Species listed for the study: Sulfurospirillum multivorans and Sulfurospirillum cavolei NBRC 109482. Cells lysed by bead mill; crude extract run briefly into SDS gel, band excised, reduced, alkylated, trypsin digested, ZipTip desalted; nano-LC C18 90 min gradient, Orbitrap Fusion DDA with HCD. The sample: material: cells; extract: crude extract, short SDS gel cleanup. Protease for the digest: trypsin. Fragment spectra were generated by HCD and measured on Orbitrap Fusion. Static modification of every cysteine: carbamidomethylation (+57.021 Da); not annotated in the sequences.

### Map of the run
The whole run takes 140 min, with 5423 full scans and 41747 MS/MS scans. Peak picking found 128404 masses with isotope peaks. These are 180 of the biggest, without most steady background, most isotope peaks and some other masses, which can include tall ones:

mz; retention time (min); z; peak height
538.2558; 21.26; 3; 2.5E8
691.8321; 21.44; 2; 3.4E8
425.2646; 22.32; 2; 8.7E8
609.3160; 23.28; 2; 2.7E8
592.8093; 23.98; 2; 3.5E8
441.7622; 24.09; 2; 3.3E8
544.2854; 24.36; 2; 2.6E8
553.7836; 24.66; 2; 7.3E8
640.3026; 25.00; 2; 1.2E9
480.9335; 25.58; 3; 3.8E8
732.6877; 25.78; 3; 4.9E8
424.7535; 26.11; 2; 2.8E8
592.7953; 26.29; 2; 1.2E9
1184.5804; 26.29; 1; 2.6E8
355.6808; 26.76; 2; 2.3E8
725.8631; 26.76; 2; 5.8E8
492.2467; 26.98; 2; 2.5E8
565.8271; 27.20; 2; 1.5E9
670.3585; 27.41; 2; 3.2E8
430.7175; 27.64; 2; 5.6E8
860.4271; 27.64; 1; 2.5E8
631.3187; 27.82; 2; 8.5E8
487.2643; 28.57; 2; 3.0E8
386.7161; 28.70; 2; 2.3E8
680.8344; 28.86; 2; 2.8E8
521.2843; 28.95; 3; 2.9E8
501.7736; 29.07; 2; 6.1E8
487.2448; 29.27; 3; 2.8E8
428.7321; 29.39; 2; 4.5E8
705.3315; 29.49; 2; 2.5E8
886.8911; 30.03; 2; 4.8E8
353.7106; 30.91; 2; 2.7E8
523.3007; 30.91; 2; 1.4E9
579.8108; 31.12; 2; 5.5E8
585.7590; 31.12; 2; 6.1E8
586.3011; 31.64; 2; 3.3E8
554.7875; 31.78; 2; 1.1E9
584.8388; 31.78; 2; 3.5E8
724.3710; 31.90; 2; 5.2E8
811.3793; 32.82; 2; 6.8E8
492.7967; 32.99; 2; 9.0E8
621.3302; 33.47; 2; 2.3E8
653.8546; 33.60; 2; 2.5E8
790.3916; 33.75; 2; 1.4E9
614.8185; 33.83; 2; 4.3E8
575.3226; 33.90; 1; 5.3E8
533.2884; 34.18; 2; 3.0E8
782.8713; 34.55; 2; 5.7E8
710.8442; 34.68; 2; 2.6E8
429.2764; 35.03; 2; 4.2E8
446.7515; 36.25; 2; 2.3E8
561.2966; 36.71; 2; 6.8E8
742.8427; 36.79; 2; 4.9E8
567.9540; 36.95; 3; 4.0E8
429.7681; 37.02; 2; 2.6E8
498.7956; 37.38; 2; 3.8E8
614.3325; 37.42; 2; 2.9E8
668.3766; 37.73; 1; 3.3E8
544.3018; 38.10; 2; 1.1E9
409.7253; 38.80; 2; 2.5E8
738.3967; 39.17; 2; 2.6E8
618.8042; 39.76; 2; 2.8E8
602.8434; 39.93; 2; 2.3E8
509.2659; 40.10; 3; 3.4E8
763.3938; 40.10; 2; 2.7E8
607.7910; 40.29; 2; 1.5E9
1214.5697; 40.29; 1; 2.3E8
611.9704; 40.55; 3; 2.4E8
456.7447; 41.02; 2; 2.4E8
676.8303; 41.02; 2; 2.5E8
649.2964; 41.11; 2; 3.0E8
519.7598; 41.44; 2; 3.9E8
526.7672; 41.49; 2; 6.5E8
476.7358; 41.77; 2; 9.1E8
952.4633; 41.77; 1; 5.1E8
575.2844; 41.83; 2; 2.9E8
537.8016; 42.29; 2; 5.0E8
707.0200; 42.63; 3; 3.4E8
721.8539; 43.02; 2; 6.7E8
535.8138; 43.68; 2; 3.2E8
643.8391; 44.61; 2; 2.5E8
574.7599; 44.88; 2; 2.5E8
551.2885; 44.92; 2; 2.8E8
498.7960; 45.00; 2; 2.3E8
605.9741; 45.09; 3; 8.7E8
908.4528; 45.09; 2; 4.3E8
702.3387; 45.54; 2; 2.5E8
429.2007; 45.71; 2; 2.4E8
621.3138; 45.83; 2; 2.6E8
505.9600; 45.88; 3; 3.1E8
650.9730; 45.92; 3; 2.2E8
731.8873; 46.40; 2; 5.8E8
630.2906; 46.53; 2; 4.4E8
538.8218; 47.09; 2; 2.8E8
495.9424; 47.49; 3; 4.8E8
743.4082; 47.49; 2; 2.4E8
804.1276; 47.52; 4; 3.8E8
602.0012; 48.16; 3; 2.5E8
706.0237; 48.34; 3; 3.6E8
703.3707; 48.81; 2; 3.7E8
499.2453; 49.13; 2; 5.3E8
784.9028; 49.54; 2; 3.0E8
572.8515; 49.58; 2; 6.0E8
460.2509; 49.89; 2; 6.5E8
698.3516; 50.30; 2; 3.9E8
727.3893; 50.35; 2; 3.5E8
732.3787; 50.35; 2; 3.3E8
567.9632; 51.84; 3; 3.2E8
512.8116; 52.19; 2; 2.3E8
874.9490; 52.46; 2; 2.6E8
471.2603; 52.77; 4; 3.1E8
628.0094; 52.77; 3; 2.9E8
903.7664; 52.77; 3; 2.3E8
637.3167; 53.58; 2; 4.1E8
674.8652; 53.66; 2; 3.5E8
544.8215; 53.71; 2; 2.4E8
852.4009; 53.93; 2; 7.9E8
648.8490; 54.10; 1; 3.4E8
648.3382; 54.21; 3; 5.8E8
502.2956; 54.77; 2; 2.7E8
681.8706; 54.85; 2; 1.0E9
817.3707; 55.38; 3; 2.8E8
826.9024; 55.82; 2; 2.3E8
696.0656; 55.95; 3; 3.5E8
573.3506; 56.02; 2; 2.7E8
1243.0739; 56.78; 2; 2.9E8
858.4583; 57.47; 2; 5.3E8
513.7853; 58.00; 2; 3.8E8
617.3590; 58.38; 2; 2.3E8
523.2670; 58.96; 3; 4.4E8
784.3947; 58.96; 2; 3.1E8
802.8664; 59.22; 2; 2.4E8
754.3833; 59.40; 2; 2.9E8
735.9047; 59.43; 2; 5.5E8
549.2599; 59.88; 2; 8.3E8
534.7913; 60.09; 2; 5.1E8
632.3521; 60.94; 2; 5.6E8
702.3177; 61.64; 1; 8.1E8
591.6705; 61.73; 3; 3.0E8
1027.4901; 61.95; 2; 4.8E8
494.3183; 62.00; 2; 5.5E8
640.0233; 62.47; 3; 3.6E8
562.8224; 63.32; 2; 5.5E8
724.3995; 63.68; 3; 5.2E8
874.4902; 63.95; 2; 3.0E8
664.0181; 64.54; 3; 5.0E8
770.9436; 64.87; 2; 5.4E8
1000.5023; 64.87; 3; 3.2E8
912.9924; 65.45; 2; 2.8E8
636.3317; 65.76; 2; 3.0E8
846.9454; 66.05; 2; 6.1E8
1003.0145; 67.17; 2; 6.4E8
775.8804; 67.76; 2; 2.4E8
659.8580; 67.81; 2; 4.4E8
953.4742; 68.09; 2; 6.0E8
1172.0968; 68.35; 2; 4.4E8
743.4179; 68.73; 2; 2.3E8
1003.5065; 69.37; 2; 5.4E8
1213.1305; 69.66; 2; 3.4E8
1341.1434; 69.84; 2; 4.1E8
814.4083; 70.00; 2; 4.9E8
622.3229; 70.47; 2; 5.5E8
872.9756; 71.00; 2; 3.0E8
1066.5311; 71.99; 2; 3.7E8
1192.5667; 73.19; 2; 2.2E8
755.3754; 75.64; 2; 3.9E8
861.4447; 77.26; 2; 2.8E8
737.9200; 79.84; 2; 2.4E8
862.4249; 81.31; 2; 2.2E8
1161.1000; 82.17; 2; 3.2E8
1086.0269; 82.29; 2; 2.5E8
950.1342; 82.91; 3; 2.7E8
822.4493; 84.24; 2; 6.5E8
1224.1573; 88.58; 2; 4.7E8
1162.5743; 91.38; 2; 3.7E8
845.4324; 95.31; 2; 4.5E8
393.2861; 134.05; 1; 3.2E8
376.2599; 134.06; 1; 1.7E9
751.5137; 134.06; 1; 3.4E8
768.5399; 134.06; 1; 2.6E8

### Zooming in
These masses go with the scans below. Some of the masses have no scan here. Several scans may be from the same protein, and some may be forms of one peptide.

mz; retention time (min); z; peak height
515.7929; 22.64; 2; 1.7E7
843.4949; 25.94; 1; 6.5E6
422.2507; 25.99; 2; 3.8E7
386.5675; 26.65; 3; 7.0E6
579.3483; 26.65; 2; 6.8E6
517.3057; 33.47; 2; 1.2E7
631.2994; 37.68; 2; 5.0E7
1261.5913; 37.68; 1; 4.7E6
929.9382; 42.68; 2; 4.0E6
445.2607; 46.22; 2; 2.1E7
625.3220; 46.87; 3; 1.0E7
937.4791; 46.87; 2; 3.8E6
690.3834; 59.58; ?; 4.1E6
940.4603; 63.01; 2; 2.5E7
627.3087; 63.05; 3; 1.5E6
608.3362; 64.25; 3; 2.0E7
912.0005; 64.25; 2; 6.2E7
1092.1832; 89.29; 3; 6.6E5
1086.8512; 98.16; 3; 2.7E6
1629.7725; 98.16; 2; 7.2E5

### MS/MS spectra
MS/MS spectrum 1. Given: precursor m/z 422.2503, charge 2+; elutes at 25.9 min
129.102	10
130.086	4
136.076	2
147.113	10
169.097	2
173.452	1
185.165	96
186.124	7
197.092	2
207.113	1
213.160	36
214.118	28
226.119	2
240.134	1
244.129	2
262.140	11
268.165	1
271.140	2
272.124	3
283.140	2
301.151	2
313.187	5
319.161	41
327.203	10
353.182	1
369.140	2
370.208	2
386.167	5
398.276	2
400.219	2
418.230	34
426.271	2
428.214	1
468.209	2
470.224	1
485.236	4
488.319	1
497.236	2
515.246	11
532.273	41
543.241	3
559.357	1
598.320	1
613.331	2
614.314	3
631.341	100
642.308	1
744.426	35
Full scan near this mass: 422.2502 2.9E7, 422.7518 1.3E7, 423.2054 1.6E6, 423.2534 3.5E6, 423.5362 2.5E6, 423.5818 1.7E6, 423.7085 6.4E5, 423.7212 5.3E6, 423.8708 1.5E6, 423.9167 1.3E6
Call: VLVNVGDK - 99%
From: Oxaloacetate decarboxylase alpha chain (SMUL_0789, A0AA86E1R8)
Labelled peaks:
| m/z | ion |
|---|---|
| 147.113 | y1 |
| 262.140 | y2 |
| 319.161 | y3 |
| 418.230 | y4 |
| 532.273 | y5 |
| 631.341 | y6 |
| 744.426 | y7 |
| 213.160 | b2 |
| 426.271 | b4 |
| 129.102 | y1-H2O |
| 130.086 | y1-NH3 |
| 244.129 | y2-H2O |
| 301.151 | y3-H2O |
| 400.219 | y4-H2O |
| 515.246 | y5-NH3 |
| 613.331 | y6-H2O |
| 614.314 | y6-NH3 |
| 185.165 | a2 |
| 398.276 | a4 |
| 186.124 | VN-CO internal |
| 214.118 | VN internal |
| 271.140 | NVG internal |
| 272.124 | VGD internal |
| 313.187 | VNV internal |
| 327.203 | LVN internal |
| 370.208 | VNVG internal |
| 386.167 | NVGD internal |

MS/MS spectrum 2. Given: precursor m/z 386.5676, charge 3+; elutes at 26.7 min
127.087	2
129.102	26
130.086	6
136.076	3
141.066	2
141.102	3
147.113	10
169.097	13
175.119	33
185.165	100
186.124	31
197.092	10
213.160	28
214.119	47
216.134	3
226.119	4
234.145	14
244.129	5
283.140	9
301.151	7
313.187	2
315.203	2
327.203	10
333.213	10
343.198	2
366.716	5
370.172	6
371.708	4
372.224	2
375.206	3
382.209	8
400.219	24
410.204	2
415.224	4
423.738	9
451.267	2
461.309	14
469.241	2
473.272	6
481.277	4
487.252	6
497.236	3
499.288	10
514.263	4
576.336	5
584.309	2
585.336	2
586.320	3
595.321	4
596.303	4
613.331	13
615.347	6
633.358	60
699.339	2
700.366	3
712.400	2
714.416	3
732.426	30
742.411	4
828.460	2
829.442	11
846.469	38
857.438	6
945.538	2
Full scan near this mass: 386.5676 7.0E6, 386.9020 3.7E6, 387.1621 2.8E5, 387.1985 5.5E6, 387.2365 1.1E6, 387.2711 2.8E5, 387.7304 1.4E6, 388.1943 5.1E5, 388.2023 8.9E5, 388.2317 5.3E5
Relative to scan 1, the neutral mass is about 314.19 Da heavier. Recurring here: scan 1's b2 and y1. Moved by the same mass: that scan's y2 to 576.336 (y5 here), y3 to 633.358 (y6 here), y4 to 732.426 (y7 here), y5 to 846.469 (y8 here), y6 to 945.538 (y9 here).
Call: VLVNVGDKVSK - 99%
From: Oxaloacetate decarboxylase alpha chain (SMUL_0789, A0AA86E1R8)
Labelled peaks:
| m/z | ion |
|---|---|
| 147.113 | y1 |
| 234.145 | y2 |
| 333.213 | y3 |
| 461.309 | y4 |
| 576.336 | y5 |
| 633.358 | y6 |
| 732.426 | y7 |
| 366.716 | y7 2+ |
| 846.469 | y8 |
| 423.738 | y8 2+ |
| 945.538 | y9 |
| 473.272 | y9 2+ |
| 213.160 | b2 |
| 129.102 | y1-H2O |
| 130.086 | y1-NH3 |
| 216.134 | y2-H2O |
| 315.203 | y3-H2O |
| 615.347 | y6-H2O |
| 714.416 | y7-H2O |
| 828.460 | y8-H2O |
| 829.442 | y8-NH3 |
| 415.224 | y8-NH3 2+ |
| 185.165 | a2 |
| 186.124 | VN-CO internal |
| 214.119 | VN internal |
| 244.129 | DK internal |
| 301.151 | GDK internal |
| 313.187 | VNV internal |
| 327.203 | LVN internal |
| 343.198 | DKV internal |
| 400.219 | VGDK internal |

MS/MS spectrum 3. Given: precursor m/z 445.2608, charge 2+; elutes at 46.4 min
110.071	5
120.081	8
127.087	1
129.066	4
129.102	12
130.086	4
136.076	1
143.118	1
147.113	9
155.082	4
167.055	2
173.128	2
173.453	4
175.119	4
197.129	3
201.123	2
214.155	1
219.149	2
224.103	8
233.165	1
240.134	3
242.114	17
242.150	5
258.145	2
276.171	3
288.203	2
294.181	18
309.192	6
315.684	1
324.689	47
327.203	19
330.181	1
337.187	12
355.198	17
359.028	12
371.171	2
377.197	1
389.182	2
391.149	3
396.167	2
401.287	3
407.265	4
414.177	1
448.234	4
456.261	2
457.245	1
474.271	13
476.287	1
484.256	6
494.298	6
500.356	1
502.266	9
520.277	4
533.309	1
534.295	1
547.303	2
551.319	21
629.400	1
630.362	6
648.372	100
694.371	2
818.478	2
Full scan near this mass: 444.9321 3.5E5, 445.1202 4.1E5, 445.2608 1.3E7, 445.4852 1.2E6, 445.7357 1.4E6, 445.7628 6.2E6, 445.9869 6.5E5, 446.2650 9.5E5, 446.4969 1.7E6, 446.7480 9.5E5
Call: AGIPGSIFK - 70%; AGLPGSIFK - 30%
From: Oxaloacetate decarboxylase alpha chain (SMUL_0789, A0AA86E1R8)
Labelled peaks, taking the likeliest candidate:
| m/z | ion |
|---|---|
| 147.113 | y1 |
| 294.181 | y2 |
| 407.265 | y3 |
| 494.298 | y4 |
| 551.319 | y5 |
| 648.372 | y6 |
| 324.689 | y6 2+ |
| 818.478 | y8 |
| 129.066 | b2 |
| 242.150 | b3 |
| 129.102 | y1-H2O |
| 130.086 | y1-NH3 |
| 276.171 | y2-H2O |
| 476.287 | y4-H2O |
| 533.309 | y5-H2O |
| 534.295 | y5-NH3 |
| 630.362 | y6-H2O |
| 315.684 | y6-H2O 2+ |
| 214.155 | a3 |
| 127.087 | PG-CO internal |
| 155.082 | PG internal |
| 173.128 | SI-CO internal |
| 201.123 | SI internal |
| 224.103 | PGS-H2O internal |
| 240.134 | GSI-H2O internal |
| 242.114 | PGS internal |
| 258.145 | GSI internal |
| 355.198 | IPGS internal |
| 502.266 | PGSIF internal |
| 120.081 | imm(F) |

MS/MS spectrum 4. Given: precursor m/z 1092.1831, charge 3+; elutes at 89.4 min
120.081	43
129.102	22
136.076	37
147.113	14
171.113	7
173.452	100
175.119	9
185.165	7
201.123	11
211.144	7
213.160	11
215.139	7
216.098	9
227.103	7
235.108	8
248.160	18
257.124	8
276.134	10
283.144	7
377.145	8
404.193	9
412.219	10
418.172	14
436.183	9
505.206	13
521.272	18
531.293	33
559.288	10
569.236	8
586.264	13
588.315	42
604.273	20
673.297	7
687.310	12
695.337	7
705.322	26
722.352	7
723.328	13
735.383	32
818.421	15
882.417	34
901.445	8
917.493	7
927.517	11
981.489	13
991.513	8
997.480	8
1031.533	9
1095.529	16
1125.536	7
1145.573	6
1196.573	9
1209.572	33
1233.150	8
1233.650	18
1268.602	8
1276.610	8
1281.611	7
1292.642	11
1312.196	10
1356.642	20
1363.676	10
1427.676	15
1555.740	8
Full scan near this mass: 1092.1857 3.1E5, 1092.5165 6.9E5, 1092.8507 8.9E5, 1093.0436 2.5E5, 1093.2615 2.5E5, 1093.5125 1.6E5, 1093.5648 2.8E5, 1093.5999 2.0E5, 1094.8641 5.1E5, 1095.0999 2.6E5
Call: GGYGTSVTPVSQFYFQQAFNNVM[Oxidation]FGPWTK - 99%
From: Oxaloacetate decarboxylase alpha chain (SMUL_0789, A0AA86E1R8)
Labelled peaks:
| m/z | ion |
|---|---|
| 147.113 | y1 |
| 248.160 | y2 |
| 531.293 | y4 |
| 588.315 | y5 |
| 735.383 | y6 |
| 882.417 | y7 |
| 981.489 | y8 |
| 1095.529 | y9 |
| 1209.572 | y10 |
| 1356.642 | y11 |
| 1427.676 | y12 |
| 1555.740 | y13 |
| 1276.610 | y21 2+ |
| 436.183 | b5 |
| 723.328 | b8 |
| 1281.611 | b13 |
| 129.102 | y1-H2O |
| 818.421 | y7-CH4SO |
| 917.493 | y8-CH4SO |
| 1031.533 | y9-CH4SO |
| 1145.573 | y10-CH4SO |
| 1292.642 | y11-CH4SO |
| 1363.676 | y12-CH4SO |
| 418.172 | b5-H2O |
| 505.206 | b6-H2O |
| 604.273 | b7-H2O |
| 705.322 | b8-H2O |
| 901.445 | b10-H2O |
| 695.337 | a8 |
| 201.123 | VT internal |
| 216.098 | SQ internal |
| 257.124 | QQ internal |
| 276.134 | QF internal |
| 404.193 | FQQ internal |
| 412.219 | PVSQ internal |
| 559.288 | PVSQF internal |
| 586.264 | QFYF internal |
| 722.352 | PVSQFY internal |
| 120.081 | imm(F) |
| 136.076 | imm(Y) |

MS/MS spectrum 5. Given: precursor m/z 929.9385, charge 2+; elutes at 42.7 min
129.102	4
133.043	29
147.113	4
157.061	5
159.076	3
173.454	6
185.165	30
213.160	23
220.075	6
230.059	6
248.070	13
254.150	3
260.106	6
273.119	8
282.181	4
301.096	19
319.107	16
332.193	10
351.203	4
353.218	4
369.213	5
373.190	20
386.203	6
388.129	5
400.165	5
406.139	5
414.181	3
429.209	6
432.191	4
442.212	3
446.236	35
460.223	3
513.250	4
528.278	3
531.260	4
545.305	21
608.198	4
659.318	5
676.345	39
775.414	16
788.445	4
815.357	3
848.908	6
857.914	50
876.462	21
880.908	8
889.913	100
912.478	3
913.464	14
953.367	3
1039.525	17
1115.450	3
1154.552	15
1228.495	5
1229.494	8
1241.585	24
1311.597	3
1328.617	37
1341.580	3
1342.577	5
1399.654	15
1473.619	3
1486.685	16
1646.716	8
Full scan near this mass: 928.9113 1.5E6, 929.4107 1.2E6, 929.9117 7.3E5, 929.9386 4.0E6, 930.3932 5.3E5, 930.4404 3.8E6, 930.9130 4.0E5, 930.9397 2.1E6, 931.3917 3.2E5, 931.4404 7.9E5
Call: IVCSASSDYTVMVNGQK - 99%
From: Oxaloacetate decarboxylase alpha chain (SMUL_0789, A0AA86E1R8)
Labelled peaks:
| m/z | ion |
|---|---|
| 147.113 | y1 |
| 332.193 | y3 |
| 446.236 | y4 |
| 545.305 | y5 |
| 676.345 | y6 |
| 775.414 | y7 |
| 876.462 | y8 |
| 1039.525 | y9 |
| 1154.552 | y10 |
| 1241.585 | y11 |
| 1328.617 | y12 |
| 1399.654 | y13 |
| 1486.685 | y14 |
| 1646.716 | y15 |
| 213.160 | b2 |
| 373.190 | b3 |
| 460.223 | b4 |
| 531.260 | b5 |
| 129.102 | y1-H2O |
| 429.209 | y4-NH3 |
| 528.278 | y5-NH3 |
| 659.318 | y6-NH3 |
| 1311.597 | y12-NH3 |
| 442.212 | b4-H2O |
| 513.250 | b5-H2O |
| 185.165 | a2 |
| 159.076 | SA internal |
| 220.075 | CS-CO internal |
| 230.059 | CS-H2O internal |
| 248.070 | CS internal |
| 260.106 | VC internal |
| 301.096 | CSA-H2O internal |
| 319.107 | CSA internal |
| 406.139 | CSAS internal |
| 133.043 | imm(C(cam)) |

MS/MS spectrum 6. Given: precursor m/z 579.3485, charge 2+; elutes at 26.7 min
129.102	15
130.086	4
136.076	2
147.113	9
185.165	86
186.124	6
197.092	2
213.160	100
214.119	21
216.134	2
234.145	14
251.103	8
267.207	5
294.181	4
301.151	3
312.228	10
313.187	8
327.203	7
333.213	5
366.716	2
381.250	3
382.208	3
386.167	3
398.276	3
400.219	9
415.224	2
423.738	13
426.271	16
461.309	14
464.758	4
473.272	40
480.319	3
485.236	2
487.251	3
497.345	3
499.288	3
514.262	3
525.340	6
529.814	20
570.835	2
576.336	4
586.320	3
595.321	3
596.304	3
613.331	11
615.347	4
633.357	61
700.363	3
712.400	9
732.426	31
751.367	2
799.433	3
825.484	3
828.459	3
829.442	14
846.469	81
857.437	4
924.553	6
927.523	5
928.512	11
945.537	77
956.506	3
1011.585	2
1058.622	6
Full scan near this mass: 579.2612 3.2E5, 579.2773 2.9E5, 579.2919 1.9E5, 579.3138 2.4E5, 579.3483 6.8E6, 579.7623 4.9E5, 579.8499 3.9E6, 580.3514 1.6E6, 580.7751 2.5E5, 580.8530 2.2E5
Same neutral mass as scan 2, in a different charge state and at about the same time. Shared peaks include scan 2's y5, y6, y7, y7 2+, y8, y8 2+, y9 and y9 2+.
Call: VLVNVGDKVSK - 99%
From: Oxaloacetate decarboxylase alpha chain (SMUL_0789, A0AA86E1R8)
Labelled peaks:
| m/z | ion |
|---|---|
| 147.113 | y1 |
| 234.145 | y2 |
| 333.213 | y3 |
| 461.309 | y4 |
| 576.336 | y5 |
| 633.357 | y6 |
| 732.426 | y7 |
| 366.716 | y7 2+ |
| 846.469 | y8 |
| 423.738 | y8 2+ |
| 945.537 | y9 |
| 473.272 | y9 2+ |
| 1058.622 | y10 |
| 529.814 | y10 2+ |
| 213.160 | b2 |
| 312.228 | b3 |
| 426.271 | b4 |
| 525.340 | b5 |
| 825.484 | b8 |
| 924.553 | b9 |
| 1011.585 | b10 |
| 129.102 | y1-H2O |
| 130.086 | y1-NH3 |
| 216.134 | y2-H2O |
| 615.347 | y6-H2O |
| 828.459 | y8-H2O |
| 829.442 | y8-NH3 |
| 415.224 | y8-NH3 2+ |
| 927.523 | y9-H2O |
| 928.512 | y9-NH3 |
| 464.758 | y9-NH3 2+ |
| 185.165 | a2 |
| 398.276 | a4 |
| 497.345 | a5 |
| 570.835 | precursor-NH3 2+ |
| 186.124 | VN-CO internal |
| 214.119 | VN internal |
| 301.151 | GDK internal |
| 313.187 | VNV internal |
| 327.203 | LVN internal |
| 386.167 | NVGD internal |
| 400.219 | VGDK internal |

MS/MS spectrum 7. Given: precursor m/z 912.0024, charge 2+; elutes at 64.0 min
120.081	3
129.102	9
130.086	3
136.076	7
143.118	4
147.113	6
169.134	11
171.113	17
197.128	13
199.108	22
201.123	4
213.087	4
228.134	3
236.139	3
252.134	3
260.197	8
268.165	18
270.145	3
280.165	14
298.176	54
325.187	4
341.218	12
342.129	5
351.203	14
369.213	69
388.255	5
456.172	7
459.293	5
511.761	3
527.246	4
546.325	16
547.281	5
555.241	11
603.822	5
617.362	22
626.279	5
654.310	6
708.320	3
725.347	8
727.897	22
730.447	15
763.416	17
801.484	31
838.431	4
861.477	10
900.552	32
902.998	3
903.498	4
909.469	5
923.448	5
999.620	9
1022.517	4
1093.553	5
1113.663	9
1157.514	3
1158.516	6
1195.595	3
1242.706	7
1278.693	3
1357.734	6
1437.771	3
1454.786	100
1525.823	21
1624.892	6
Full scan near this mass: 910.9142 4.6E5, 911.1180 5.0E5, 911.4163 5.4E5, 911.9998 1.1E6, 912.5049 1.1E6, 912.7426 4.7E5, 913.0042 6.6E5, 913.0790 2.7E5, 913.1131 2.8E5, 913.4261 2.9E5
Call: TPVAPDENVVALASAQLK - 99%
From: Oxaloacetate decarboxylase alpha chain (SMUL_0789, A0AA86E1R8)
Labelled peaks:
| m/z | ion |
|---|---|
| 147.113 | y1 |
| 260.197 | y2 |
| 388.255 | y3 |
| 459.293 | y4 |
| 546.325 | y5 |
| 617.362 | y6 |
| 730.447 | y7 |
| 801.484 | y8 |
| 900.552 | y9 |
| 999.620 | y10 |
| 1113.663 | y11 |
| 1242.706 | y12 |
| 1357.734 | y13 |
| 1454.786 | y14 |
| 727.897 | y14 2+ |
| 1525.823 | y15 |
| 763.416 | y15 2+ |
| 1624.892 | y16 |
| 861.477 | y17 2+ |
| 199.108 | b2 |
| 298.176 | b3 |
| 369.213 | b4 |
| 923.448 | b9 |
| 1022.517 | b10 |
| 1093.553 | b11 |
| 129.102 | y1-H2O |
| 130.086 | y1-NH3 |
| 1437.771 | y14-NH3 |
| 280.165 | b3-H2O |
| 351.203 | b4-H2O |
| 171.113 | a2 |
| 341.218 | a4 |
| 902.998 | precursor-H2O 2+ |
| 169.134 | PV-CO internal |
| 197.128 | PV internal |
| 213.087 | PD internal |
| 268.165 | PVA internal |
| 342.129 | PDE internal |
| 456.172 | PDEN internal |
| 555.241 | PDENV internal |
| 654.310 | PDENVV internal |
| 903.498 | precursor-H2O 2+ isotope |

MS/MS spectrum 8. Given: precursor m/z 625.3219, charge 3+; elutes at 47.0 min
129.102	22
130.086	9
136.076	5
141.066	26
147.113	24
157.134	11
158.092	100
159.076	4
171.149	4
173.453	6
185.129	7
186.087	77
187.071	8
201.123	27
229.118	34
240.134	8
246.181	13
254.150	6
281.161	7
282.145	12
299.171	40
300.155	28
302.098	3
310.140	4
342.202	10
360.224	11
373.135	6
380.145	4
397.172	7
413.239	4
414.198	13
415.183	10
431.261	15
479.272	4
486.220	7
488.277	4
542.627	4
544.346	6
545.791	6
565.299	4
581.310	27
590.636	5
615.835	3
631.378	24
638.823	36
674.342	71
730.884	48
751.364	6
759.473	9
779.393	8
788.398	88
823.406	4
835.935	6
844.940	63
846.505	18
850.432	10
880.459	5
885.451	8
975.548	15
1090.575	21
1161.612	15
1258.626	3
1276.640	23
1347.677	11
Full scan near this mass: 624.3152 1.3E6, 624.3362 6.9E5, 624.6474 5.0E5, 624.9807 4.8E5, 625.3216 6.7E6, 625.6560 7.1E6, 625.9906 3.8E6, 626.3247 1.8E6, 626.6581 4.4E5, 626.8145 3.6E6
Call: NALDLADADESKSLANVK - 99%
From: Oxaloacetate decarboxylase alpha chain (SMUL_0789, A0AA86E1R8)
Labelled peaks:
| m/z | ion |
|---|---|
| 147.113 | y1 |
| 246.181 | y2 |
| 360.224 | y3 |
| 431.261 | y4 |
| 544.346 | y5 |
| 631.378 | y6 |
| 759.473 | y7 |
| 846.505 | y8 |
| 975.548 | y9 |
| 488.277 | y9 2+ |
| 1090.575 | y10 |
| 545.791 | y10 2+ |
| 1161.612 | y11 |
| 581.310 | y11 2+ |
| 1276.640 | y12 |
| 638.823 | y12 2+ |
| 1347.677 | y13 |
| 674.342 | y13 2+ |
| 730.884 | y14 2+ |
| 788.398 | y15 2+ |
| 844.940 | y16 2+ |
| 880.459 | y17 2+ |
| 186.087 | b2 |
| 299.171 | b3 |
| 414.198 | b4 |
| 129.102 | y1-H2O |
| 130.086 | y1-NH3 |
| 479.272 | y9-H2O 2+ |
| 1258.626 | y12-H2O |
| 779.393 | y15-H2O 2+ |
| 835.935 | y16-H2O 2+ |
| 281.161 | b3-H2O |
| 282.145 | b3-NH3 |
| 397.172 | b4-NH3 |
| 158.092 | a2 |
| 157.134 | AL-CO internal |
| 159.076 | AD-CO internal |
| 185.129 | AL internal |
| 187.071 | AD internal |
| 201.123 | SL internal |
| 229.118 | LD internal |
| 300.155 | ALD internal |
| 302.098 | DAD internal |
| 342.202 | LDL internal |
| 373.135 | ADAD internal |
| 413.239 | ALDL internal |
| 415.183 | DLAD internal |

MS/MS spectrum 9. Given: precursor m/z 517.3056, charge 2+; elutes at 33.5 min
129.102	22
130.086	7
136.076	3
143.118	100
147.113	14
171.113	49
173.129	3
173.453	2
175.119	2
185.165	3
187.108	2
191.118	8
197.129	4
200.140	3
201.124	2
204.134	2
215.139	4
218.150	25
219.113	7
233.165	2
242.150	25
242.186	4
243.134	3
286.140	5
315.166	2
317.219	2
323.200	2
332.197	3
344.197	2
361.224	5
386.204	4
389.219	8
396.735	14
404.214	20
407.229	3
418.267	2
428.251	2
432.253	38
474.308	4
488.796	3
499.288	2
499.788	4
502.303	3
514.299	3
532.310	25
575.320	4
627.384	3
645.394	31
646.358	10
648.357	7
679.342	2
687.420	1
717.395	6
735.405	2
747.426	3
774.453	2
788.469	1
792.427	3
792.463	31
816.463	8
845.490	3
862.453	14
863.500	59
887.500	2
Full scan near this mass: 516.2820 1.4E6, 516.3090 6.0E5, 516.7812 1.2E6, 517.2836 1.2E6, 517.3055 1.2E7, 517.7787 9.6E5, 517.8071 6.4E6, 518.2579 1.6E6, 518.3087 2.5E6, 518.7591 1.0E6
Call: GIAFLKGEAK - 99%
From: Oxaloacetate decarboxylase alpha chain (SMUL_0789, A0AA86E1R8)
Labelled peaks:
| m/z | ion |
|---|---|
| 147.113 | y1 |
| 218.150 | y2 |
| 404.214 | y4 |
| 532.310 | y5 |
| 645.394 | y6 |
| 323.200 | y6 2+ |
| 792.463 | y7 |
| 396.735 | y7 2+ |
| 863.500 | y8 |
| 432.253 | y8 2+ |
| 488.796 | y9 2+ |
| 171.113 | b2 |
| 242.150 | b3 |
| 389.219 | b4 |
| 502.303 | b5 |
| 687.420 | b7 |
| 816.463 | b8 |
| 887.500 | b9 |
| 129.102 | y1-H2O |
| 130.086 | y1-NH3 |
| 200.140 | y2-H2O |
| 201.124 | y2-NH3 |
| 386.204 | y4-H2O |
| 514.299 | y5-H2O |
| 627.384 | y6-H2O |
| 774.453 | y7-H2O |
| 845.490 | y8-H2O |
| 143.118 | a2 |
| 361.224 | a4 |
| 474.308 | a5 |
| 788.469 | a8 |
| 191.118 | AF-CO internal |
| 219.113 | AF internal |
| 242.186 | LK internal |
| 315.166 | KGE internal |
| 332.197 | IAF internal |
| 428.251 | LKGE internal |
Probable second peptide in the scan: AVDVTETLGK (2+, m/z 516.78): y2 204.134, b3 286.140, y3 317.219, y4 418.267, y6 648.357, y7 747.426, y8 862.453

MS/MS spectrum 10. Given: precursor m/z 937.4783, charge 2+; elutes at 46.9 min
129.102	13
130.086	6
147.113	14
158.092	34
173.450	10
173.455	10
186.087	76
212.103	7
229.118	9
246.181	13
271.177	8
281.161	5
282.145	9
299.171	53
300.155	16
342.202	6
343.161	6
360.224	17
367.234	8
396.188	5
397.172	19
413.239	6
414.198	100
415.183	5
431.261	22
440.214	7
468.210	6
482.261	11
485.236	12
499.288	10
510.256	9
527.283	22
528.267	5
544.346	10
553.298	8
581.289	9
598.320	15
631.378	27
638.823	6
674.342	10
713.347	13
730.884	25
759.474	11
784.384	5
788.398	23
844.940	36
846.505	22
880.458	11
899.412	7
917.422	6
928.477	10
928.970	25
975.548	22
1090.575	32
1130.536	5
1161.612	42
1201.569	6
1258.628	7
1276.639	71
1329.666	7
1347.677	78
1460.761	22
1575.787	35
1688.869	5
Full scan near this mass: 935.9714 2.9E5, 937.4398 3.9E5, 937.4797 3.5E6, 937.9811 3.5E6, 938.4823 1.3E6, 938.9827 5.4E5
Same neutral mass as scan 8, at another charge and at about the same time. Shared peaks include scan 8's y12, y12 2+, y13, y13 2+, y14 2+, y15 2+, y16 2+ and y17 2+.
Call: NALDLADADESKSLANVK - 99%
From: Oxaloacetate decarboxylase alpha chain (SMUL_0789, A0AA86E1R8)
Labelled peaks:
| m/z | ion |
|---|---|
| 147.113 | y1 |
| 246.181 | y2 |
| 360.224 | y3 |
| 431.261 | y4 |
| 544.346 | y5 |
| 631.378 | y6 |
| 759.474 | y7 |
| 846.505 | y8 |
| 975.548 | y9 |
| 1090.575 | y10 |
| 1161.612 | y11 |
| 1276.639 | y12 |
| 638.823 | y12 2+ |
| 1347.677 | y13 |
| 674.342 | y13 2+ |
| 1460.761 | y14 |
| 730.884 | y14 2+ |
| 1575.787 | y15 |
| 788.398 | y15 2+ |
| 1688.869 | y16 |
| 844.940 | y16 2+ |
| 880.458 | y17 2+ |
| 186.087 | b2 |
| 299.171 | b3 |
| 414.198 | b4 |
| 527.283 | b5 |
| 598.320 | b6 |
| 713.347 | b7 |
| 784.384 | b8 |
| 899.412 | b9 |
| 129.102 | y1-H2O |
| 130.086 | y1-NH3 |
| 1258.628 | y12-H2O |
| 1329.666 | y13-H2O |
| 281.161 | b3-H2O |
| 282.145 | b3-NH3 |
| 396.188 | b4-H2O |
| 397.172 | b4-NH3 |
| 510.256 | b5-NH3 |
| 581.289 | b6-NH3 |
| 158.092 | a2 |
| 271.177 | a3 |
| 499.288 | a5 |
| 928.477 | precursor-H2O 2+ |
| 928.970 | precursor-NH3 2+ |
| 229.118 | LD internal |
| 300.155 | ALD internal |
| 342.202 | LDL internal |
| 413.239 | ALDL internal |
| 415.183 | DLAD internal |

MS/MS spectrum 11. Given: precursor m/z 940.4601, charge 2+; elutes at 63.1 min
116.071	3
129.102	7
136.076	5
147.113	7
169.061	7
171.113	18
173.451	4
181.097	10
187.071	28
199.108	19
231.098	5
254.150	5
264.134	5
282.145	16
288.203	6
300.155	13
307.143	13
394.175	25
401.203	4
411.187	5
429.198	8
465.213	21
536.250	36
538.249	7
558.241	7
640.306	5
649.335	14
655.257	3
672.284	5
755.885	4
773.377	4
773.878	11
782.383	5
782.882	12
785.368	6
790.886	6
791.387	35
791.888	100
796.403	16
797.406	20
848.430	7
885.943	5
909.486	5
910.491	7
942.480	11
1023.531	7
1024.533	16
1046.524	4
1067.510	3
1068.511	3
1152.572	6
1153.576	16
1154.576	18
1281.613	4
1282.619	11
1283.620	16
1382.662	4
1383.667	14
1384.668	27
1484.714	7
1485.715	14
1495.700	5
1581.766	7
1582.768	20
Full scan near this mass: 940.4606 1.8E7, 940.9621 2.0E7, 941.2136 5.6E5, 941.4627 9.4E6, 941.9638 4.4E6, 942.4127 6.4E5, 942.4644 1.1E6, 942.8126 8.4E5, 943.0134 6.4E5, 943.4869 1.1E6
Call: EGLPTTEENLFIAASCK - 99%
From: Oxaloacetate decarboxylase alpha chain (SMUL_0789, A0AA86E1R8)
Labelled peaks:
| m/z | ion |
|---|---|
| 147.113 | y1 |
| 307.143 | y2 |
| 394.175 | y3 |
| 465.213 | y4 |
| 536.250 | y5 |
| 649.335 | y6 |
| 796.403 | y7 |
| 909.486 | y8 |
| 1023.531 | y9 |
| 1152.572 | y10 |
| 1281.613 | y11 |
| 1382.662 | y12 |
| 790.886 | y14 2+ |
| 187.071 | b2 |
| 300.155 | b3 |
| 129.102 | y1-H2O |
| 169.061 | b2-H2O |
| 282.145 | b3-H2O |
| 429.198 | PTTE internal |
| 558.241 | PTTEE internal |
| 672.284 | PTTEEN internal |

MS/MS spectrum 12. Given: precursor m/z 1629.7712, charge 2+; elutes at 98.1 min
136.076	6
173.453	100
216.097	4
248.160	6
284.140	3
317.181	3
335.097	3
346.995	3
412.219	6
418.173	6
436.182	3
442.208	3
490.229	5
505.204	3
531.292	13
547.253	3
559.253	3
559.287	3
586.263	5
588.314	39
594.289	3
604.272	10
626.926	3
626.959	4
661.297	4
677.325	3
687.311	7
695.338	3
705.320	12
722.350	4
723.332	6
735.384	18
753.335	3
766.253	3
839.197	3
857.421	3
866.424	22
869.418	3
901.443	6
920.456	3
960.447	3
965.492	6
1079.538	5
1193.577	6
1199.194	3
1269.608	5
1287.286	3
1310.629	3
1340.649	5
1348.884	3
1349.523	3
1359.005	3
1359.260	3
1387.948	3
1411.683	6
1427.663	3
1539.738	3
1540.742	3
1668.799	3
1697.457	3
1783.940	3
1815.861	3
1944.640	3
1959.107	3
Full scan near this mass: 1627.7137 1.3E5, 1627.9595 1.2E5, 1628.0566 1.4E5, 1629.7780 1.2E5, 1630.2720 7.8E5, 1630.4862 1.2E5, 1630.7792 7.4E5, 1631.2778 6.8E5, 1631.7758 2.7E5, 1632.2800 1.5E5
Compared with scan 4, this peptide measures about 16.00 Da lighter. Recurring here: that scan's b5, b8, y2, y4, y5 and y6. Moved by the same mass: scan 4's y7 to 866.424, y8 to 965.492, y9 to 1079.538, y10 to 1193.577, y11 to 1340.649.
Call: GGYGTSVTPVSQFYFQQAFNNVMFGPWTK - 90%
From: Oxaloacetate decarboxylase alpha chain (SMUL_0789, A0AA86E1R8)
Labelled peaks:
| m/z | ion |
|---|---|
| 248.160 | y2 |
| 531.292 | y4 |
| 588.314 | y5 |
| 735.384 | y6 |
| 866.424 | y7 |
| 965.492 | y8 |
| 1079.538 | y9 |
| 1193.577 | y10 |
| 1340.649 | y11 |
| 1411.683 | y12 |
| 1539.738 | y13 |
| 436.182 | b5 |
| 723.332 | b8 |
| 1310.629 | y22-NH3 2+ |
| 418.173 | b5-H2O |
| 505.204 | b6-H2O |
| 604.272 | b7-H2O |
| 705.320 | b8-H2O |
| 901.443 | b10-H2O |
| 695.338 | a8 |
| 216.097 | SQ internal |
| 284.140 | PW internal |
| 412.219 | PVSQ internal |
| 442.208 | GPWT internal |
| 559.287 | PVSQF internal |
| 586.263 | QFYF internal |
| 722.350 | PVSQFY internal |
| 136.076 | imm(Y) |
| 1540.742 | y13 isotope |

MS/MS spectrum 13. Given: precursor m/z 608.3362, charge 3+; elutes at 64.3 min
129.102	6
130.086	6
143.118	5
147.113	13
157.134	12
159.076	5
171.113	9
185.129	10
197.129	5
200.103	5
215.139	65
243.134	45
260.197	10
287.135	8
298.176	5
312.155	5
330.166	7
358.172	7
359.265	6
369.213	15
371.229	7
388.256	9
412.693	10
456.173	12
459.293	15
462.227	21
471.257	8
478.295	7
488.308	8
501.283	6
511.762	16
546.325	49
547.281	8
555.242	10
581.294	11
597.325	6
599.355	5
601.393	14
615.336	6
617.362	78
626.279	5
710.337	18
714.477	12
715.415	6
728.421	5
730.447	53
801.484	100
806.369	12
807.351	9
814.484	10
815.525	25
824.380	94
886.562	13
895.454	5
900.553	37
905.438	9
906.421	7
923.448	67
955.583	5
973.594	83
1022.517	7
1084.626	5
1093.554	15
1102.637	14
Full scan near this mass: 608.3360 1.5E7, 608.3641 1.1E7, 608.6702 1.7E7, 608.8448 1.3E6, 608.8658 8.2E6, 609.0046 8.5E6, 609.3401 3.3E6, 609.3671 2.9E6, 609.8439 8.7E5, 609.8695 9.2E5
Same neutral mass as scan 7, at another charge and at about the same time. Shared peaks include that scan's y2, y3, y4, y5, y6, y7, y8 and y9.
Call: TPVAPDENVVALASAQLK - 95%
From: Oxaloacetate decarboxylase alpha chain (SMUL_0789, A0AA86E1R8)
Labelled peaks:
| m/z | ion |
|---|---|
| 147.113 | y1 |
| 260.197 | y2 |
| 388.256 | y3 |
| 459.293 | y4 |
| 546.325 | y5 |
| 617.362 | y6 |
| 730.447 | y7 |
| 801.484 | y8 |
| 900.553 | y9 |
| 298.176 | b3 |
| 369.213 | b4 |
| 581.294 | b6 |
| 710.337 | b7 |
| 824.380 | b8 |
| 923.448 | b9 |
| 1022.517 | b10 |
| 1093.554 | b11 |
| 129.102 | y1-H2O |
| 130.086 | y1-NH3 |
| 371.229 | y3-NH3 |
| 599.355 | y6-H2O |
| 806.369 | b8-H2O |
| 807.351 | b8-NH3 |
| 905.438 | b9-H2O |
| 906.421 | b9-NH3 |
| 171.113 | a2 |
| 895.454 | a9 |
| 157.134 | AL-CO internal |
| 159.076 | AS internal |
| 185.129 | AL internal |
| 197.129 | PV internal |
| 200.103 | AQ internal |
| 287.135 | SAQ internal |
| 358.172 | ASAQ internal |
| 456.173 | PDEN internal |
| 555.242 | PDENV internal |
Probable second peptide in the scan: LESATLLELVK (2+, m/z 608.36): b2 243.134, b3 330.166, y3 359.265, y4 488.308, y5 601.393, b6 615.336, y6 714.477, b7 728.421, y7 815.525, y8 886.562, y9 973.594, y10 1102.637

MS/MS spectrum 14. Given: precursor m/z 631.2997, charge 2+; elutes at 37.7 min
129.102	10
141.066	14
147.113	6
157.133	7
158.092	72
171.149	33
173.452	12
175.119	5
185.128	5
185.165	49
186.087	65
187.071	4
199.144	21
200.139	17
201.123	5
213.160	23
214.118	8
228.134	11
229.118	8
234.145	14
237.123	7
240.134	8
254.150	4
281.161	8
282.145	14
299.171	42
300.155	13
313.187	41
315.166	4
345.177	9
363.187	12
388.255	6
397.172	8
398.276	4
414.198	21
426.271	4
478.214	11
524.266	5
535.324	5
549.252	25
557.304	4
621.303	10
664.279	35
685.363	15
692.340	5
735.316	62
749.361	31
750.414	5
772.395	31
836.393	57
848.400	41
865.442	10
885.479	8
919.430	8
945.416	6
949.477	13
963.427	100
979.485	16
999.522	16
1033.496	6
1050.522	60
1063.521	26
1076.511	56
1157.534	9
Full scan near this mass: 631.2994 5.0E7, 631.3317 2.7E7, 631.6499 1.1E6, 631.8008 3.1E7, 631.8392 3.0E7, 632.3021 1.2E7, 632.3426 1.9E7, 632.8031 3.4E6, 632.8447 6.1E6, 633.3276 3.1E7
Against scan 10, the neutral mass is about 612.36 Da lighter. The peaks in common include that scan's b2, b3, b4 and y1. Moved by the same mass: scan 10's y8 to 234.145 (y2 here), y9 to 363.187 (y3 here), y10 to 478.214 (y4 here), y11 to 549.252 (y5 here), y12 to 664.279 (y6 here).
Call: NALDLADADESK - 99%
From: Oxaloacetate decarboxylase alpha chain (SMUL_0789, A0AA86E1R8)
Labelled peaks:
| m/z | ion |
|---|---|
| 147.113 | y1 |
| 234.145 | y2 |
| 363.187 | y3 |
| 478.214 | y4 |
| 549.252 | y5 |
| 664.279 | y6 |
| 735.316 | y7 |
| 848.400 | y8 |
| 963.427 | y9 |
| 1076.511 | y10 |
| 186.087 | b2 |
| 299.171 | b3 |
| 414.198 | b4 |
| 129.102 | y1-H2O |
| 345.177 | y3-H2O |
| 945.416 | y9-H2O |
| 281.161 | b3-H2O |
| 282.145 | b3-NH3 |
| 397.172 | b4-NH3 |
| 158.092 | a2 |
| 157.133 | AL-CO internal |
| 185.128 | AL internal |
| 187.071 | AD internal |
| 201.123 | LD-CO internal |
| 229.118 | LD internal |
| 300.155 | ALD internal |
Probable second peptide in the scan: VVNLSGAGM[Oxidation]LER (2+, m/z 631.33): y1 175.119, b2 199.144, b3 313.187, b4 426.271, y5 621.303, y6 692.340, y7 749.361, y8 836.393, y9 949.477, y10 1063.521

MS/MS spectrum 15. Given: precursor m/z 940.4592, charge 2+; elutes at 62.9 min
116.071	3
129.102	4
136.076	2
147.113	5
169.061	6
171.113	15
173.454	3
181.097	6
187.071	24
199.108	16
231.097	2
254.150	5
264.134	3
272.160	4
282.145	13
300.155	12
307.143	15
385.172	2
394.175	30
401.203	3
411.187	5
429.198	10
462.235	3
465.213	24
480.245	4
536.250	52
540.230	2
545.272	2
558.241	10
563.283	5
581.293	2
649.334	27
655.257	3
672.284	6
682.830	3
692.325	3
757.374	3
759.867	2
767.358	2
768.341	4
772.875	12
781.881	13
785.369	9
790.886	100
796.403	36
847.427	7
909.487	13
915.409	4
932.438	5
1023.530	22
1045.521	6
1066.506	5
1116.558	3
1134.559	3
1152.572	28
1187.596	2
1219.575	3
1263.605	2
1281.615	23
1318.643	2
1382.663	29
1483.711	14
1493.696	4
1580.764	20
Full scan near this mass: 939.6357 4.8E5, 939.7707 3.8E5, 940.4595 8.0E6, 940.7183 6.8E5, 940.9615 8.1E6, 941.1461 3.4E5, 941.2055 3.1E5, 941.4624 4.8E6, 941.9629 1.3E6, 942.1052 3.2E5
The same precursor as scan 11 and at about the same time. The peaks in common include scan 11's y6, y7, y8, y9, y10, y11, y12 and y14 2+.
Call: EGLPTTEENLFIAASCK - 99%
From: Oxaloacetate decarboxylase alpha chain (SMUL_0789, A0AA86E1R8)
Labelled peaks:
| m/z | ion |
|---|---|
| 147.113 | y1 |
| 307.143 | y2 |
| 394.175 | y3 |
| 465.213 | y4 |
| 536.250 | y5 |
| 649.334 | y6 |
| 796.403 | y7 |
| 909.487 | y8 |
| 1023.530 | y9 |
| 1152.572 | y10 |
| 1281.615 | y11 |
| 1382.663 | y12 |
| 1483.711 | y13 |
| 1580.764 | y14 |
| 790.886 | y14 2+ |
| 847.427 | y15 2+ |
| 187.071 | b2 |
| 300.155 | b3 |
| 129.102 | y1-H2O |
| 1134.559 | y10-H2O |
| 1263.605 | y11-H2O |
| 682.830 | y12-H2O 2+ |
| 781.881 | y14-H2O 2+ |
| 169.061 | b2-H2O |
| 282.145 | b3-H2O |
| 480.245 | b5-H2O |
| 581.293 | b6-H2O |
| 1066.506 | b10-H2O |
| 272.160 | a3 |
| 171.113 | GL internal |
| 181.097 | PT-H2O internal |
| 199.108 | PT internal |
| 231.097 | TE internal |
| 429.198 | PTTE internal |
| 558.241 | PTTEE internal |
| 672.284 | PTTEEN internal |

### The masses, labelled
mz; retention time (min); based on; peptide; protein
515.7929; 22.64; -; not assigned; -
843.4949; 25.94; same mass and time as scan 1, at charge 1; VLVNVGDK; Oxaloacetate decarboxylase alpha chain (A0AA86E1R8)
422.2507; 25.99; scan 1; VLVNVGDK; Oxaloacetate decarboxylase alpha chain (A0AA86E1R8)
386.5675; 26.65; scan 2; VLVNVGDKVSK; Oxaloacetate decarboxylase alpha chain (A0AA86E1R8)
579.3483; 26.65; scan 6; VLVNVGDKVSK; Oxaloacetate decarboxylase alpha chain (A0AA86E1R8)
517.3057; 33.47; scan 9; GIAFLKGEAK; Oxaloacetate decarboxylase alpha chain (A0AA86E1R8)
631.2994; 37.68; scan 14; NALDLADADESK; Oxaloacetate decarboxylase alpha chain (A0AA86E1R8)
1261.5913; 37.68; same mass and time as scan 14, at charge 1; NALDLADADESK; Oxaloacetate decarboxylase alpha chain (A0AA86E1R8)
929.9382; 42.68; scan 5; IVCSASSDYTVMVNGQK; Oxaloacetate decarboxylase alpha chain (A0AA86E1R8)
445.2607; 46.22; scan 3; AGIPGSIFK (I or L uncertain); Oxaloacetate decarboxylase alpha chain (A0AA86E1R8)
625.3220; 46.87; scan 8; NALDLADADESKSLANVK; Oxaloacetate decarboxylase alpha chain (A0AA86E1R8)
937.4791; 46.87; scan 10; NALDLADADESKSLANVK; Oxaloacetate decarboxylase alpha chain (A0AA86E1R8)
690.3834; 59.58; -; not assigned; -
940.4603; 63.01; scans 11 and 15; EGLPTTEENLFIAASCK; Oxaloacetate decarboxylase alpha chain (A0AA86E1R8)
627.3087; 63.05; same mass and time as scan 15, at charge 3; EGLPTTEENLFIAASCK; Oxaloacetate decarboxylase alpha chain (A0AA86E1R8)
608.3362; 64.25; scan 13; TPVAPDENVVALASAQLK; Oxaloacetate decarboxylase alpha chain (A0AA86E1R8)
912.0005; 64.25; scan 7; TPVAPDENVVALASAQLK; Oxaloacetate decarboxylase alpha chain (A0AA86E1R8)
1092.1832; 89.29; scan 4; GGYGTSVTPVSQFYFQQAFNNVM[Oxidation]FGPWTK; Oxaloacetate decarboxylase alpha chain (A0AA86E1R8)
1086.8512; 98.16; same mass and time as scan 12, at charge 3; GGYGTSVTPVSQFYFQQAFNNVMFGPWTK; Oxaloacetate decarboxylase alpha chain (A0AA86E1R8)
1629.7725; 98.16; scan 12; GGYGTSVTPVSQFYFQQAFNNVMFGPWTK; Oxaloacetate decarboxylase alpha chain (A0AA86E1R8)

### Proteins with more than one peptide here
- Scans 1, 2, 3, 4, 5, 6, 7, 8, 9, 10, 11, 12, 13, 14 and 15: 10 peptides of Oxaloacetate decarboxylase alpha chain (SMUL_0789, A0AA86E1R8). These scans cover residues 343-371, 387-404, 411-428, 434-450, 453-462, 476-492 and 541-560 of its 604 residues.